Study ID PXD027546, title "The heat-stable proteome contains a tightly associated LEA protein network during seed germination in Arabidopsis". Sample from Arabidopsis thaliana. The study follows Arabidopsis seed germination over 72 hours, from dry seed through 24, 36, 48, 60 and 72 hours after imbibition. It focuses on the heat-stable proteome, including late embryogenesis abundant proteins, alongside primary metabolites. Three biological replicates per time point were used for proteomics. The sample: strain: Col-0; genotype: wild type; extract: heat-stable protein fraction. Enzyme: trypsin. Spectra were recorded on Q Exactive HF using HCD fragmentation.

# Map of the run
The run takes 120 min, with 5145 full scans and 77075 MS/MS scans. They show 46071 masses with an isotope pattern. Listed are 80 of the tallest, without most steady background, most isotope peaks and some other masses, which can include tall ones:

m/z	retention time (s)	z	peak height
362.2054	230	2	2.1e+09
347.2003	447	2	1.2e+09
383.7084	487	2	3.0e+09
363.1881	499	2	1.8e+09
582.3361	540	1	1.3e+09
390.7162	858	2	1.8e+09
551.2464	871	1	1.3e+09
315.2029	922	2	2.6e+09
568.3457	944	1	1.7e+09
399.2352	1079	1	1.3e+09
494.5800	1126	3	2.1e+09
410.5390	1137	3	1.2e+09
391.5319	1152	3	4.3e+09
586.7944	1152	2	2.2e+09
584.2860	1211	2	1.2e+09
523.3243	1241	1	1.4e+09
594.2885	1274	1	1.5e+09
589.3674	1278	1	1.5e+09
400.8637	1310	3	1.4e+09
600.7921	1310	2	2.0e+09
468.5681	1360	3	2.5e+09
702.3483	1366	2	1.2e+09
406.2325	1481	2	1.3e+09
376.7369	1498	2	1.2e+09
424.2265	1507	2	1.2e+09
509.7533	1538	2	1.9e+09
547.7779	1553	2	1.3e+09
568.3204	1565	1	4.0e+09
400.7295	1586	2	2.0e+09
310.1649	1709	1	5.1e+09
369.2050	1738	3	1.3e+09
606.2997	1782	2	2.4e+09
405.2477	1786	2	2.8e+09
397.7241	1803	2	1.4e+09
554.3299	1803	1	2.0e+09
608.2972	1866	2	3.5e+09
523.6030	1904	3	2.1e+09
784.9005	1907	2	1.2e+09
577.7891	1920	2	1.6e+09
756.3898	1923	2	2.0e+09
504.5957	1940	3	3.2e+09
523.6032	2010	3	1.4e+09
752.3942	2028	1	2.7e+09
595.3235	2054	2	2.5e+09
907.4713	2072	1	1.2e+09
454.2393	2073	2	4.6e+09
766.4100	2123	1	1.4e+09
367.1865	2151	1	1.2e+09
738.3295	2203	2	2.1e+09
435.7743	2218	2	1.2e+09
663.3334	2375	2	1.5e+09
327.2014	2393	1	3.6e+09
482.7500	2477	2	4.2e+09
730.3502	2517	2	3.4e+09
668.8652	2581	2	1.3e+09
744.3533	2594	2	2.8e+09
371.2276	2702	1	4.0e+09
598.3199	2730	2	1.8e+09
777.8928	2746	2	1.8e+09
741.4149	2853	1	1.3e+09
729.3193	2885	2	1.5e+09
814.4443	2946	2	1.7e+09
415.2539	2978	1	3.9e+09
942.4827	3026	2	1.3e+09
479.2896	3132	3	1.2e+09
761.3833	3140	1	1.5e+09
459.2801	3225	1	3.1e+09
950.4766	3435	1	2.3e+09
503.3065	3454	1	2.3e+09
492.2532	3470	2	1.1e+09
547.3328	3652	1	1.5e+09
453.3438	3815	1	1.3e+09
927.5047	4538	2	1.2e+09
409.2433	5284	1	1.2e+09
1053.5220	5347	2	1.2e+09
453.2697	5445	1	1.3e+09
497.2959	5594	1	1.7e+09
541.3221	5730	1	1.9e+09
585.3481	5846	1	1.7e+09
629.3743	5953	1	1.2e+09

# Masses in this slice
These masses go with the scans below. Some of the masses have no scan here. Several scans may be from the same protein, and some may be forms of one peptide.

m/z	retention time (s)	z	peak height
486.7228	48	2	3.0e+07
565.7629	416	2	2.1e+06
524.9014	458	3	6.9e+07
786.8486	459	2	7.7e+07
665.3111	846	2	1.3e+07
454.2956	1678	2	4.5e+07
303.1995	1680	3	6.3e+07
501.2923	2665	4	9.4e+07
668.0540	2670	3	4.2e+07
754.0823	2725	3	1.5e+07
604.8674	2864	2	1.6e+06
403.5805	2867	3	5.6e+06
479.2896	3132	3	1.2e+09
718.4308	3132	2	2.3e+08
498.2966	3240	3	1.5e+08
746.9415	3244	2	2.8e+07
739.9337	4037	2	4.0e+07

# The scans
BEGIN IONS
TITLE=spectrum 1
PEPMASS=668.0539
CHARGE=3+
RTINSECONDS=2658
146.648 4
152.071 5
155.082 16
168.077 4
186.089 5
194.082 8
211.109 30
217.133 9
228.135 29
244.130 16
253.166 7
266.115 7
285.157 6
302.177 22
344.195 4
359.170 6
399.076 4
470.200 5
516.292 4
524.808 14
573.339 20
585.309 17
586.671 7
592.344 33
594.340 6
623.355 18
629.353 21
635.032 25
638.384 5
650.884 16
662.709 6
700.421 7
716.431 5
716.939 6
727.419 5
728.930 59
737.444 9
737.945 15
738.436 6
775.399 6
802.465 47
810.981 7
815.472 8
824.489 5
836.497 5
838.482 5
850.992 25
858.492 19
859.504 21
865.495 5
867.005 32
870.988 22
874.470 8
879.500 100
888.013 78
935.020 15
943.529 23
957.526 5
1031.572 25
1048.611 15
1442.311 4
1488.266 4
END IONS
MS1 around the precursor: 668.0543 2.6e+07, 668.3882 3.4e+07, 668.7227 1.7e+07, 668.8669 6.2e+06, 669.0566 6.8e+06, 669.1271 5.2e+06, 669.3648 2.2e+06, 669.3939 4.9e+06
Fragment annotation: y2 at 244.130; y5 at 585.309; y9 at 1048.611; y9^2 at 524.808; y13^2 at 737.444; y14^2 at 810.981; y15^2 at 859.504; y15^3 at 573.339; y16^2 at 888.013; y16^3 at 592.344; y17^3 at 635.032; b2 at 228.135; b3 at 285.157; b14^2 at 737.945; y9-NH3 at 1031.572; y9-NH3^2 at 516.292; y10-NH3^2 at 594.340; y11-NH3^2 at 650.884; y14-NH3^2 at 802.465; y15-NH3^2 at 850.992; y16-NH3^2 at 879.500; y17-NH3^2 at 943.529; b2-NH3 at 211.109; b13-H2O^2 at 700.421; b14-H2O^2 at 728.930; int(GP) at 155.082; int(QG) at 186.089; int(GPFG) at 359.170
Top candidate: VQGPFGVIRPPLRGQRPQ [good]

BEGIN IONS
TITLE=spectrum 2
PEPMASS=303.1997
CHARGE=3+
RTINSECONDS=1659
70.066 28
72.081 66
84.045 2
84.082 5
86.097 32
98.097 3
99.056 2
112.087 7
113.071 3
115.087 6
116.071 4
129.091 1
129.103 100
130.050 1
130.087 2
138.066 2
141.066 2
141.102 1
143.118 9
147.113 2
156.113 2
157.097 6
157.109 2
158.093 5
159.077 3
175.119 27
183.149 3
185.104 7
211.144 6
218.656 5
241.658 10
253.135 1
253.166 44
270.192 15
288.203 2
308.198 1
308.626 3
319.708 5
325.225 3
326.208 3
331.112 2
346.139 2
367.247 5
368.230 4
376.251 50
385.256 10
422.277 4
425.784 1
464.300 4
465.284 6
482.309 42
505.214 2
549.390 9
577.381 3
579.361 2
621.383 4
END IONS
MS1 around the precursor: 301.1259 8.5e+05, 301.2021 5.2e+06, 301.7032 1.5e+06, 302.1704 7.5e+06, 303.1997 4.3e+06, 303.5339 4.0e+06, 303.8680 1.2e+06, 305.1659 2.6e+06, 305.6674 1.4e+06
Fragment annotation: y1 at 175.119; y2 at 288.203; y3 at 385.256; y4 at 482.309; y4^2 at 241.658; y5^2 at 319.708; y6^2 at 376.251; y7^2 at 425.784; b2 at 157.097; y1-H2O at 157.109; y1-NH3 at 158.093; y2-H2O at 270.192; y3-H2O at 367.247; y3-NH3 at 368.230; y4-H2O at 464.300; y4-NH3 at 465.284; y5-NH3 at 621.383; b5-H2O^2 at 253.166; a2 at 129.103; int(PL-CO) at 183.149; int(PL) at 211.144; int(PPL) at 308.198; Imm-P at 70.066; Imm-V at 72.081; Imm-L/I at 86.097; Imm-R-NH3 at 112.087
Top candidate: GVIRPPLR [firm]

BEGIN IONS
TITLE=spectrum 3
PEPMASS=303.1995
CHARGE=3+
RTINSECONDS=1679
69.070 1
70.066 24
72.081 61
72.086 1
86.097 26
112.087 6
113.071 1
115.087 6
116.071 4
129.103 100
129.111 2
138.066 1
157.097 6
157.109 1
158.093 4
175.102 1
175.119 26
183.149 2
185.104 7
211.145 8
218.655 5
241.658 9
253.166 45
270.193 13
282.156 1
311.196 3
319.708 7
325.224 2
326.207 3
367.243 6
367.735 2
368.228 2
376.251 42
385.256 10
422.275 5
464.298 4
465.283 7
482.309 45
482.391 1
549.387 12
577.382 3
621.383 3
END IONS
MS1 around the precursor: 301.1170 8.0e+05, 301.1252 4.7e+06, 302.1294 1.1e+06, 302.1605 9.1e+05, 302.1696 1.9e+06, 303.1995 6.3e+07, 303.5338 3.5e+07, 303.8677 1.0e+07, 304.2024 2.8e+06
The same precursor as scan 2 and at about the same time. The peaks in common include that scan's b2, y1, y3, y4, y4^2, y5^2 and y6^2.
Fragment annotation: y1 at 175.119; y3 at 385.256; y4 at 482.309; y4^2 at 241.658; y5^2 at 319.708; y6^2 at 376.251; b2 at 157.097; b7^2 at 367.243; y1-H2O at 157.109; y1-NH3 at 158.093; y2-H2O at 270.193; y3-NH3 at 368.228; y4-H2O at 464.298; y4-NH3 at 465.283; y5-NH3 at 621.383; y5-NH3^2 at 311.196; y6-NH3^2 at 367.735; b5-H2O^2 at 253.166; a2 at 129.103; int(PL-CO) at 183.149; int(PL) at 211.145; Imm-P at 70.066; Imm-V at 72.081; Imm-L/I at 86.097; Imm-R-NH3 at 112.087
Top candidate: GVIRPPLR [firm]

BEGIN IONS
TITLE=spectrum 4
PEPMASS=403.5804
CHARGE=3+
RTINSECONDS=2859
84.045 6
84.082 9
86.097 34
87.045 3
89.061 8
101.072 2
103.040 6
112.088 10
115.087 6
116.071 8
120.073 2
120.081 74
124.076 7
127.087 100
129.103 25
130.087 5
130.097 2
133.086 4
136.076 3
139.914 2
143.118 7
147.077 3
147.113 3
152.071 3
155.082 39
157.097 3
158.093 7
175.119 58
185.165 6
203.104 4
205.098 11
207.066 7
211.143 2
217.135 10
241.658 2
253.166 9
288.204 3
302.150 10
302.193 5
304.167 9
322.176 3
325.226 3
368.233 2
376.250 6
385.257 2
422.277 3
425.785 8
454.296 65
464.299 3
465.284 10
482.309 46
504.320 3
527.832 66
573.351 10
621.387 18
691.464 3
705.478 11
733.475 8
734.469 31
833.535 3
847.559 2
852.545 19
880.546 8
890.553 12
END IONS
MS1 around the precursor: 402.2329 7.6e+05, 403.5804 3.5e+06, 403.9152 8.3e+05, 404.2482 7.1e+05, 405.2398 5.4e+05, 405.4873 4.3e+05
Relative to scan 2, the neutral mass is about 301.14 Da heavier. The peaks in common include scan 2's y1, y2, y3, y4, y4^2, y6^2 and y7^2.
Fragment annotation: y1 at 175.119; y2 at 288.204; y3 at 385.257; y4 at 482.309; y4^2 at 241.658; y6^2 at 376.250; y7^2 at 425.785; y8^2 at 454.296; y9^2 at 527.832; b2 at 155.082; b3 at 302.150; y1-NH3 at 158.093; y3-NH3 at 368.233; y4-H2O at 464.299; y4-NH3 at 465.284; y5-NH3 at 621.387; y6-NH3 at 734.469; y7-NH3 at 833.535; y8-NH3 at 890.553; a2 at 127.087; int(GV-CO) at 129.103; int(GV) at 157.097; int(FG) at 205.098; int(PL) at 211.143; int(FGV) at 304.167; Imm-L/I at 86.097; Imm-R-NH3 at 112.088; Imm-F at 120.081
Top candidate: GPFGVIRPPLR [firm]

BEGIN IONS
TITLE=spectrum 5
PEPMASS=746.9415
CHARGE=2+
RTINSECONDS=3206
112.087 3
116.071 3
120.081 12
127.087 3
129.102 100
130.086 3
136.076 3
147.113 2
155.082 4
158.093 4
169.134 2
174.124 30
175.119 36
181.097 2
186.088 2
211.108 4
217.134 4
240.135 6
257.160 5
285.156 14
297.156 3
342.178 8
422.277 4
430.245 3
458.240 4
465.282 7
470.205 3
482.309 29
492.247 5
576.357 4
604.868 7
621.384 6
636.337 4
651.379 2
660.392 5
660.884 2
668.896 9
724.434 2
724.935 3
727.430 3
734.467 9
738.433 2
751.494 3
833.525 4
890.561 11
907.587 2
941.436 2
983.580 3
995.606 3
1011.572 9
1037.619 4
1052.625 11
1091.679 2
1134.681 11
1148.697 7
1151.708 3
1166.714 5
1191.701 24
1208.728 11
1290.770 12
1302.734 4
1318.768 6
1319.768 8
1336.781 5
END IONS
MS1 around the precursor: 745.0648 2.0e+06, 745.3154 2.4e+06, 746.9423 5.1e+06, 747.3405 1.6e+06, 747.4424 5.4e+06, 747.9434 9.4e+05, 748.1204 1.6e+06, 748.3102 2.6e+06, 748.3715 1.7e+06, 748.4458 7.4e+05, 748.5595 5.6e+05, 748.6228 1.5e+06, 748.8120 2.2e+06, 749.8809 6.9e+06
Against scan 2, the neutral mass is about 585.29 Da heavier. Recurring here: scan 2's y1 and y4. Shifted by that mass, divided by the ion's charge: scan 2's y6^2 to 668.896 (y12^2 here).
Fragment annotation: y1 at 175.119; y4 at 482.309; y6 at 751.494; y8 at 907.587; y10 at 1151.708; y10^2 at 576.357; y11 at 1208.728; y11^2 at 604.868; y12 at 1336.781; y12^2 at 668.896; b2 at 285.156; b3 at 342.178; b9 at 1011.572; b12 at 1318.768; y1-NH3 at 158.093; y4-NH3 at 465.282; y5-NH3 at 621.384; y6-NH3 at 734.467; y8-NH3 at 890.561; y9-NH3 at 1037.619; y10-NH3 at 1134.681; y11-NH3 at 1191.701; y12-NH3 at 1319.768; b12-NH3^2 at 651.379; a1 at 129.102; a2 at 257.160; a9 at 983.580; a12 at 1290.770; prec-NH3^2 at 738.433; int(GP-CO) at 127.087; int(GP) at 155.082; int(QG) at 186.088; Imm-R-NH3 at 112.087; Imm-F at 120.081
Top candidate: [+57.0215]-VQGPFGVIRPPLR [good]

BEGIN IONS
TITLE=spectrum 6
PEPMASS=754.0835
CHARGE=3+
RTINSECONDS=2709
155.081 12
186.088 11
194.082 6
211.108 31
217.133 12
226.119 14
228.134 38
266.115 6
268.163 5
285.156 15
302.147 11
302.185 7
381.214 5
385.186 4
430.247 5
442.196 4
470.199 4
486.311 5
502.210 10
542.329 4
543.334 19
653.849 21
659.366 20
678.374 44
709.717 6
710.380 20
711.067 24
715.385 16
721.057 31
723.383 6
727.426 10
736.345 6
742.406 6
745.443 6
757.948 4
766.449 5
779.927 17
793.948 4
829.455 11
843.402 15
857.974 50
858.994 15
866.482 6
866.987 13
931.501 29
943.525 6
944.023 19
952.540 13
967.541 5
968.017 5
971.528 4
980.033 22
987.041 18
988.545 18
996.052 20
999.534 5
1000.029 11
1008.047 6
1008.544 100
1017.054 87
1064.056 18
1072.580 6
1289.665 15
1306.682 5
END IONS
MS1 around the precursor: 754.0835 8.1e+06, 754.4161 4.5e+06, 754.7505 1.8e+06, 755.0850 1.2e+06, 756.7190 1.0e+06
Relative to scan 1, the neutral mass is about 258.09 Da heavier. Shared peaks include scan 1's b2 and b3. Shifted by that mass, divided by the ion's charge: that scan's y2 to 502.210 (y4 here), y5 to 843.402 (y7 here), y9 to 1306.682 (y11 here), y9^2 to 653.849 (y11^2 here), y13^2 to 866.482 (y15^2 here).
Fragment annotation: y4 at 502.210; y7 at 843.402; y11 at 1306.682; y11^2 at 653.849; y15^2 at 866.482; y17^2 at 988.545; y17^3 at 659.366; y18^2 at 1017.054; y18^3 at 678.374; y19^3 at 721.057; b2 at 228.134; b3 at 285.156; y11-NH3 at 1289.665; y12-NH3^2 at 723.383; y13-NH3^2 at 779.927; y14-NH3^2 at 829.455; y15-NH3^2 at 857.974; y16-NH3^2 at 931.501; y17-NH3^2 at 980.033; y18-H2O^2 at 1008.047; y18-NH3^2 at 1008.544; y19-NH3^2 at 1072.580; b2-NH3 at 211.108; int(GP) at 155.081; int(QG) at 186.088; int(PQ) at 226.119
Top candidate: VQGPFGVIRPPLRGQRPQEE [good]

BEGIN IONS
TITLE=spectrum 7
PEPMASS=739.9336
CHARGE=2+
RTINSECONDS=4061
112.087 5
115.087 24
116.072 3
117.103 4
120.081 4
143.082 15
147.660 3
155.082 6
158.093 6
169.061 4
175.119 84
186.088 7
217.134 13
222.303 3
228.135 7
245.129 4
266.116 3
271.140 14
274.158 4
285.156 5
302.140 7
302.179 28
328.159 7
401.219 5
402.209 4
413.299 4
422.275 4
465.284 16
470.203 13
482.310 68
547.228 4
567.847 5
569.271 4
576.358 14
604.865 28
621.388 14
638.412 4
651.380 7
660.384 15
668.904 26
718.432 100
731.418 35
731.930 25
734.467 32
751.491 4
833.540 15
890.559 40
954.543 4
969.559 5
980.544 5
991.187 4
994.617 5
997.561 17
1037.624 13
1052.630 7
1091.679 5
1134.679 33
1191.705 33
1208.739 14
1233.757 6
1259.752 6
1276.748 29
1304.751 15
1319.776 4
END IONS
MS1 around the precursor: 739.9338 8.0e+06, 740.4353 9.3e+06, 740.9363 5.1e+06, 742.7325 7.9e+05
Relative to scan 5, the neutral mass is about 14.02 Da lighter. The peaks in common include scan 5's y1, y4, y6, y10^2, y11, y11^2 and y12^2. Shifted by that mass: scan 5's b2 to 271.140, b3 to 328.159, b9 to 997.561, b12 to 1304.751.
Fragment annotation: y1 at 175.119; y4 at 482.310; y5 at 638.412; y6 at 751.491; y10^2 at 576.358; y11 at 1208.739; y11^2 at 604.865; y12^2 at 668.904; b1 at 143.082; b2 at 271.140; b3 at 328.159; b9 at 997.561; b12 at 1304.751; y1-NH3 at 158.093; y4-NH3 at 465.284; y5-NH3 at 621.388; y6-NH3 at 734.467; y7-NH3 at 833.540; y8-NH3 at 890.559; y9-NH3 at 1037.624; y10-NH3 at 1134.679; y10-NH3^2 at 567.847; y11-NH3 at 1191.705; y12-NH3^2 at 660.384; a1 at 115.087; a9 at 969.559; a12 at 1276.748; prec-NH3^2 at 731.418; int(GP) at 155.082; int(QG) at 186.088; int(PF-CO) at 217.134; int(PF) at 245.129; int(PFGV) at 401.219; Imm-R-NH3 at 112.087; Imm-F at 120.081
Top candidate: [+43.0058]-VQGPFGVIRPPLR [good]

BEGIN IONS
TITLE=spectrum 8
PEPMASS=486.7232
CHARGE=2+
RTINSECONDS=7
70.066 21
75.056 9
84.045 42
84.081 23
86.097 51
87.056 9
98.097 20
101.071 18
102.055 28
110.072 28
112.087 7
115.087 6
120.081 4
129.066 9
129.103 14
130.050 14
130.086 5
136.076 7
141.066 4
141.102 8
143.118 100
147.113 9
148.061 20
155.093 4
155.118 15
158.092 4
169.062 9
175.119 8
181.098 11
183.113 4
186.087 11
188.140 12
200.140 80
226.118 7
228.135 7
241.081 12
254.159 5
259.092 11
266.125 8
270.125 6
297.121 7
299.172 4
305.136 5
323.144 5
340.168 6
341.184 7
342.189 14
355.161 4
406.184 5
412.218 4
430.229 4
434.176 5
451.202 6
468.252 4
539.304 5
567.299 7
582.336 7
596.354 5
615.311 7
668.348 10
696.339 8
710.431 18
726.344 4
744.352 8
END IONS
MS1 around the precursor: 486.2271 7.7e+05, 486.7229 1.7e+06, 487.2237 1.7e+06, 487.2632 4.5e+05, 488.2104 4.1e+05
Fragment annotation: y1 at 148.061; b2 at 186.087; b3 at 342.189; b5 at 567.299; b6 at 696.339; y1-H2O at 130.050; y2-H2O at 259.092; b2-NH3 at 169.062; a2 at 158.092; a5 at 539.304; a6 at 668.348; Imm-P at 70.066; Imm-E-H2O at 84.045; Imm-Q at 101.071; Imm-E at 102.055; Imm-R-NH3 at 112.087
Top candidate: GQRPQEEE [fair]

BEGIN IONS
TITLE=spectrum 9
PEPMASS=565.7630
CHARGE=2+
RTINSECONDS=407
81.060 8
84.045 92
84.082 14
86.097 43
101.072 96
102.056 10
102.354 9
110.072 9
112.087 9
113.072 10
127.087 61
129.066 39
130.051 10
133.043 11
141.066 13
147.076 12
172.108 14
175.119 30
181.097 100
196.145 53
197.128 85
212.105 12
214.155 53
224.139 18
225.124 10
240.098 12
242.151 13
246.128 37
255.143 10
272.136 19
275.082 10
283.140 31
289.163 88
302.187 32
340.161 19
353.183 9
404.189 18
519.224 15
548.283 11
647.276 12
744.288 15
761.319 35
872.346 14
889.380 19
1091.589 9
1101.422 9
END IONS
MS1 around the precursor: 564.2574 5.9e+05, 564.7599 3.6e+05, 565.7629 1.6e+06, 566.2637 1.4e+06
Fragment annotation: y1 at 175.119; y2 at 289.163; y3 at 404.189; y5 at 647.276; y6 at 761.319; y7 at 889.380; b2 at 242.151; y2-NH3 at 272.136; y6-NH3 at 744.288; y7-NH3 at 872.346; b2-H2O at 224.139; b2-NH3 at 225.124; b3-NH3 at 353.183; a1 at 101.072; a2 at 214.155; Imm-Q-NH3 at 84.045; Imm-L/I at 86.097; Imm-R-NH3 at 112.087
Top candidate: QLQNQDDNR [firm]

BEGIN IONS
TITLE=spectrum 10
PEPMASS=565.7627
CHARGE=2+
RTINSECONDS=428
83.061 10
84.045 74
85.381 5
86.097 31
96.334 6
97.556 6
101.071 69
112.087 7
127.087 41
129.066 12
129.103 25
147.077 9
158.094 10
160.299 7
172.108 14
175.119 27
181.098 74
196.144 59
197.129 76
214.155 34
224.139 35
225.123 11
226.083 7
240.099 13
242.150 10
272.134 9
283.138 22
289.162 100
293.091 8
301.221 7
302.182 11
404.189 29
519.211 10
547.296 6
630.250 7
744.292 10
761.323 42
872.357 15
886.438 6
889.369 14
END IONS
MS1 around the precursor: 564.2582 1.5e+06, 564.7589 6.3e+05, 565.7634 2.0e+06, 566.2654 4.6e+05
Same precursor as scan 9 and at about the same time. Recurring here: scan 9's b2, y1, y2, y3, y6 and y7.
Fragment annotation: y1 at 175.119; y2 at 289.162; y3 at 404.189; y4 at 519.211; y6 at 761.323; y7 at 889.369; b2 at 242.150; y1-NH3 at 158.094; y2-NH3 at 272.134; y5-NH3 at 630.250; y6-NH3 at 744.292; y7-NH3 at 872.357; b2-H2O at 224.139; b2-NH3 at 225.123; a1 at 101.071; a2 at 214.155; Imm-Q-NH3 at 84.045; Imm-L/I at 86.097; Imm-R-NH3 at 112.087
Top candidate: QLQNQDDNR [firm]

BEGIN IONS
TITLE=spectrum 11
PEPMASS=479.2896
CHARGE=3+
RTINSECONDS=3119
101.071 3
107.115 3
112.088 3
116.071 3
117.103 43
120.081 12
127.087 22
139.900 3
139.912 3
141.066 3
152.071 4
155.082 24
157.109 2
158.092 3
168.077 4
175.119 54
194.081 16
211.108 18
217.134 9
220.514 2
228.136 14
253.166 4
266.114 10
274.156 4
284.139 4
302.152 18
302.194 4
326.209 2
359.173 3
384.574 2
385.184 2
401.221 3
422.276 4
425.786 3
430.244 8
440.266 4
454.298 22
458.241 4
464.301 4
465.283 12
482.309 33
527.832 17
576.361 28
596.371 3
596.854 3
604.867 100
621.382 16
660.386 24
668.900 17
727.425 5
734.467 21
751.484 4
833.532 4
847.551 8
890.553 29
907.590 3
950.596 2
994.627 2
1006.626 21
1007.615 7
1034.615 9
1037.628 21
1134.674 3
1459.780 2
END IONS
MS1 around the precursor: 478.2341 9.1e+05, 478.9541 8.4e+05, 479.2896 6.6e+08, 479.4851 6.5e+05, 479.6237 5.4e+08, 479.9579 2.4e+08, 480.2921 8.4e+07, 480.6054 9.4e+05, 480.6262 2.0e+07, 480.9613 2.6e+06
Relative to scan 7, the neutral mass is about 43.01 Da lighter. The peaks in common include scan 7's y1, y4, y10^2, y11^2 and y12^2. Shifted by that mass: that scan's b2 to 228.136.
Fragment annotation: y1 at 175.119; y4 at 482.309; y7^2 at 425.786; y8 at 907.590; y8^2 at 454.298; y9^2 at 527.832; y10^2 at 576.361; y10^3 at 384.574; y11^2 at 604.867; y12^2 at 668.900; b2 at 228.136; y1-H2O at 157.109; y1-NH3 at 158.092; y4-H2O at 464.301; y4-NH3 at 465.283; y5-NH3 at 621.382; y6-NH3 at 734.467; y7-NH3 at 833.532; y8-NH3 at 890.553; y9-NH3 at 1037.628; y10-NH3 at 1134.674; y12-NH3^2 at 660.386; b2-NH3 at 211.108; int(GP-CO) at 127.087; int(GP) at 155.082; int(GPF) at 302.152; int(GPFG) at 359.173; int(PFGV) at 401.221; Imm-Q at 101.071; Imm-R-NH3 at 112.088; Imm-F at 120.081
Top candidate: VQGPFGVIRPPLR [firm]

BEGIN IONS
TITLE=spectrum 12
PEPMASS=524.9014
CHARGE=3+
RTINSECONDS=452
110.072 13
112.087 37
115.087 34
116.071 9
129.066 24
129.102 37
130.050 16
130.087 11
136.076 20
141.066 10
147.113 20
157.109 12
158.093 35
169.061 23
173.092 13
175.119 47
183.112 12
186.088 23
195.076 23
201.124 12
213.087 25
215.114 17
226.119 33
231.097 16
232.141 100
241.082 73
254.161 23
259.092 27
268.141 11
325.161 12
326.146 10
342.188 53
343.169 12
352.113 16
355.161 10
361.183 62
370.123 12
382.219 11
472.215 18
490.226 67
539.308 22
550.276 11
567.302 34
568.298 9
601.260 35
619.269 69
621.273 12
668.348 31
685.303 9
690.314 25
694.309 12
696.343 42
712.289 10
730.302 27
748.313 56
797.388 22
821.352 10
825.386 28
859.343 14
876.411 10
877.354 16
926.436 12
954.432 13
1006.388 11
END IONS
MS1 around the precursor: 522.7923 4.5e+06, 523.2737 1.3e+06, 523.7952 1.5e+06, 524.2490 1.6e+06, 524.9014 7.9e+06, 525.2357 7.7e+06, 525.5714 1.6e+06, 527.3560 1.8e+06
Fragment annotation: y1 at 175.119; y2 at 232.141; y3 at 361.183; y4 at 490.226; y5 at 619.269; y6 at 748.313; y7 at 877.354; y8 at 1006.388; y11^2 at 694.309; b2 at 186.088; b3 at 342.188; b5 at 567.302; b6 at 696.343; b7 at 825.386; b8 at 954.432; y1-H2O at 157.109; y2-NH3 at 215.114; y3-H2O at 343.169; y4-H2O at 472.215; y5-H2O at 601.260; y6-H2O at 730.302; y7-H2O at 859.343; y11-H2O^2 at 685.303; b2-NH3 at 169.061; b3-NH3 at 325.161; b5-NH3 at 550.276; a2 at 158.093; a5 at 539.308; a6 at 668.348; a7 at 797.388; a8 at 926.436; int(PQ) at 226.119; int(EE-CO) at 231.097; int(EE-H2O) at 241.082; int(RP) at 254.161; int(EE) at 259.092; int(PQE) at 355.161; int(QRP) at 382.219; Imm-R-NH3 at 112.087
Top candidate: GQRPQEEEEEEGR [firm]

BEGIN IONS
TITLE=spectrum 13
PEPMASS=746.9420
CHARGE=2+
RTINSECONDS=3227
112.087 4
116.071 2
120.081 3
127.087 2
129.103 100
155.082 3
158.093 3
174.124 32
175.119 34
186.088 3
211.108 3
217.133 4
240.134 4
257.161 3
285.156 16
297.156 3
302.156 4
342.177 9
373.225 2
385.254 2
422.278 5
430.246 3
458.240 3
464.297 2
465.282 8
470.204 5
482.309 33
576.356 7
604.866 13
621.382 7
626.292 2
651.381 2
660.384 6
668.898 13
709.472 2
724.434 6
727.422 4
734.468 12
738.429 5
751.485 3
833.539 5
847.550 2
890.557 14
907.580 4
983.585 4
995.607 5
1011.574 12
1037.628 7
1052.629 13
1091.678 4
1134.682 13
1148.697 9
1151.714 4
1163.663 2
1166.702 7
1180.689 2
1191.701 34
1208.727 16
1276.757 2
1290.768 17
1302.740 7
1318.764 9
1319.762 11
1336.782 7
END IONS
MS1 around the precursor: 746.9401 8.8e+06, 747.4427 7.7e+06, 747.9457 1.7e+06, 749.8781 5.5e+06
Same precursor as scan 5 and at about the same time. The peaks in common include scan 5's y4, y8, y10, y10^2, y11, y11^2, y12 and y12^2.
Fragment annotation: y1 at 175.119; y3 at 385.254; y4 at 482.309; y8 at 907.580; y10 at 1151.714; y10^2 at 576.356; y11 at 1208.727; y11^2 at 604.866; y12 at 1336.782; y12^2 at 668.898; b2 at 285.156; b3 at 342.177; b9 at 1011.574; b12 at 1318.764; y1-NH3 at 158.093; y4-H2O at 464.297; y4-NH3 at 465.282; y5-NH3 at 621.382; y6-NH3 at 734.468; y7-NH3 at 833.539; y8-NH3 at 890.557; y9-NH3 at 1037.628; y10-NH3 at 1134.682; y11-NH3 at 1191.701; y12-NH3 at 1319.762; y12-NH3^2 at 660.384; b6-NH3 at 626.292; a1 at 129.103; a2 at 257.161; a9 at 983.585; a12 at 1290.768; prec-NH3^2 at 738.429; int(GP-CO) at 127.087; int(GP) at 155.082; int(QG) at 186.088; Imm-R-NH3 at 112.087; Imm-F at 120.081
Top candidate: [+57.0215]-VQGPFGVIRPPLR [good]

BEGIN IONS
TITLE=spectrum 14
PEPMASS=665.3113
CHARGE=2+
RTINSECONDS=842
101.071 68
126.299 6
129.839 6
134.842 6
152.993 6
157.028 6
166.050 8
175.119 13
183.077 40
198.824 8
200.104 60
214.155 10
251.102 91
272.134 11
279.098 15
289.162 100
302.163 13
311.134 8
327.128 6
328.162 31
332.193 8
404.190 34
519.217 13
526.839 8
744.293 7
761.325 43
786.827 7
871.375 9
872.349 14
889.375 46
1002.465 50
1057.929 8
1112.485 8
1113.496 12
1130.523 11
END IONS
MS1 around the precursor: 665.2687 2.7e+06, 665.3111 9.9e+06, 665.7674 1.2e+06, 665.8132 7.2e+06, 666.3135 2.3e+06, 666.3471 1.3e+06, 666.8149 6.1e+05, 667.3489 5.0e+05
Relative to scan 9, this peptide measures about 199.10 Da heavier. Recurring here: scan 9's y1, y2, y3, y6 and y7.
Fragment annotation: y1 at 175.119; y2 at 289.162; y3 at 404.190; y4 at 519.217; y6 at 761.325; y7 at 889.375; y8 at 1002.465; y9 at 1130.523; b2 at 200.104; b3 at 328.162; y2-NH3 at 272.134; y6-NH3 at 744.293; y7-H2O at 871.375; y7-NH3 at 872.349; y9-NH3 at 1113.496; b2-NH3 at 183.077; b3-NH3 at 311.134; Imm-Q at 101.071
Top candidate: AQQLQNQDDNR [firm]

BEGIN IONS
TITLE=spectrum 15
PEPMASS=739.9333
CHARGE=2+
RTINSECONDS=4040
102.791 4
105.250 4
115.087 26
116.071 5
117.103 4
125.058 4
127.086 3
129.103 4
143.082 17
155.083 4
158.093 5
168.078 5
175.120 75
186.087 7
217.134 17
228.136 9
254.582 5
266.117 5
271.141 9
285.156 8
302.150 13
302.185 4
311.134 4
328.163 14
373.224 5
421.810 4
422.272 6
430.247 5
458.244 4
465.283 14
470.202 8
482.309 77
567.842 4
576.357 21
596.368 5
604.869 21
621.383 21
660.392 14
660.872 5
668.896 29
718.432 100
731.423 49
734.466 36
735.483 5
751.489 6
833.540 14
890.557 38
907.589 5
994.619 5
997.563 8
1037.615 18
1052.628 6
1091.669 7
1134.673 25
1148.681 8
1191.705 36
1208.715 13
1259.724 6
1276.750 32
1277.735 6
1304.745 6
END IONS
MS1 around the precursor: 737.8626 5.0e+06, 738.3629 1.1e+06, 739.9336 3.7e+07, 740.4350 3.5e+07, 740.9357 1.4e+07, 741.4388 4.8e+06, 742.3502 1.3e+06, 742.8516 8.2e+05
The same precursor as scan 7 and at about the same time. The peaks in common include scan 7's b9, b12, y1, y4, y6, y10^2, y11^2 and y12^2.
Fragment annotation: y1 at 175.120; y4 at 482.309; y6 at 751.489; y8 at 907.589; y10^2 at 576.357; y11^2 at 604.869; y12^2 at 668.896; b1 at 143.082; b2 at 271.141; b3 at 328.163; b9 at 997.563; b12 at 1304.745; y1-NH3 at 158.093; y4-NH3 at 465.283; y5-NH3 at 621.383; y6-NH3 at 734.466; y7-NH3 at 833.540; y8-NH3 at 890.557; y10-NH3 at 1134.673; y10-NH3^2 at 567.842; y11-NH3 at 1191.705; y12-NH3^2 at 660.392; b3-NH3 at 311.134; a1 at 115.087; a12 at 1276.750; prec-NH3^2 at 731.423; int(GP-CO) at 127.086; int(GP) at 155.083; int(QG) at 186.087; int(GPF) at 302.150
Top candidate: [+43.0058]-VQGPFGVIRPPLR [good]

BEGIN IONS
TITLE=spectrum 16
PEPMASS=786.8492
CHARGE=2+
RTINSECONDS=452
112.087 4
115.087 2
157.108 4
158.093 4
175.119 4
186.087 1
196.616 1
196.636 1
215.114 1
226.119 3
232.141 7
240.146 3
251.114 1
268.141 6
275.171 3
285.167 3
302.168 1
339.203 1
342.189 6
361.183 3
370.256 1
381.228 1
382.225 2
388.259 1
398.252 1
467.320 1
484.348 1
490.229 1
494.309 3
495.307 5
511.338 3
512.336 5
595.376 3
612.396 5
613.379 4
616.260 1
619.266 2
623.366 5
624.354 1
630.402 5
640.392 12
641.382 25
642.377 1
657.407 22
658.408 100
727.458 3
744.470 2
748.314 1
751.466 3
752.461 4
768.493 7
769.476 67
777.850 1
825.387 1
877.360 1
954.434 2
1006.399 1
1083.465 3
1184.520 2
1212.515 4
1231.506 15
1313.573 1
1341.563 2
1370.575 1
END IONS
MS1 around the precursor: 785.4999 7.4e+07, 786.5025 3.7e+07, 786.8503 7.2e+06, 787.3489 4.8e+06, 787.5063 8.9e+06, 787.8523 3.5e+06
Same neutral mass as scan 12, at another charge and at about the same time. The peaks in common include that scan's y1, y2, y3, y4, y5, y6, y7 and y8.
Fragment annotation: y1 at 175.119; y2 at 232.141; y3 at 361.183; y4 at 490.229; y5 at 619.266; y6 at 748.314; y7 at 877.360; y8 at 1006.399; y10 at 1231.506; y10^2 at 616.260; b2 at 186.087; b3 at 342.189; b7 at 825.387; b8 at 954.434; b9 at 1083.465; b10 at 1212.515; b11 at 1341.563; y1-H2O at 157.108; y2-NH3 at 215.114; y11-NH3 at 1370.575; a2 at 158.093; a10 at 1184.520; prec-H2O^2 at 777.850; Imm-R-NH3 at 112.087
Top candidate: GQRPQEEEEEEGR [firm]

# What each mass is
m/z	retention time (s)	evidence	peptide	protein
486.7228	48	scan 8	GQRPQEEE (uncertain)	CRA1, if the peptide is right
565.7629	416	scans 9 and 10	QLQNQDDNR	CRA1
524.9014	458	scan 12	GQRPQEEEEEEGR	CRA1
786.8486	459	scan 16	GQRPQEEEEEEGR	CRA1
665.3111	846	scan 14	AQQLQNQDDNR	CRA1
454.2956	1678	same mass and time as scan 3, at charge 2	GVIRPPLR	CRA1 (or a close relative)
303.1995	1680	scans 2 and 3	GVIRPPLR	CRA1 (or a close relative)
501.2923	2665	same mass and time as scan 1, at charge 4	VQGPFGVIRPPLRGQRPQ	CRA1
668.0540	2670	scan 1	VQGPFGVIRPPLRGQRPQ	CRA1
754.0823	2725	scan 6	VQGPFGVIRPPLRGQRPQEE	CRA1
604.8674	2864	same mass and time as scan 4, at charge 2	GPFGVIRPPLR	CRA1 (or a close relative)
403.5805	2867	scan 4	GPFGVIRPPLR	CRA1 (or a close relative)
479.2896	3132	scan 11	VQGPFGVIRPPLR	CRA1
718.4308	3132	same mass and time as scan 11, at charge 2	VQGPFGVIRPPLR	CRA1
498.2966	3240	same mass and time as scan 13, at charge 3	[+57.0215]-VQGPFGVIRPPLR	CRA1
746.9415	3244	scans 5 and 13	[+57.0215]-VQGPFGVIRPPLR	CRA1
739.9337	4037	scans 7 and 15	[+43.0058]-VQGPFGVIRPPLR	CRA1

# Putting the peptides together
- Scans 1, 2, 3, 4, 5, 6, 7, 9, 10, 11, 12, 13, 14, 15 and 16: 8 peptides of 12S seed storage protein CRA1 (CRA1, P15455). These scans cover residues 235-245 and 251-276 of its 472 residues. 2 of the peptides could also come from a close relative. Scan 8 may belong here too.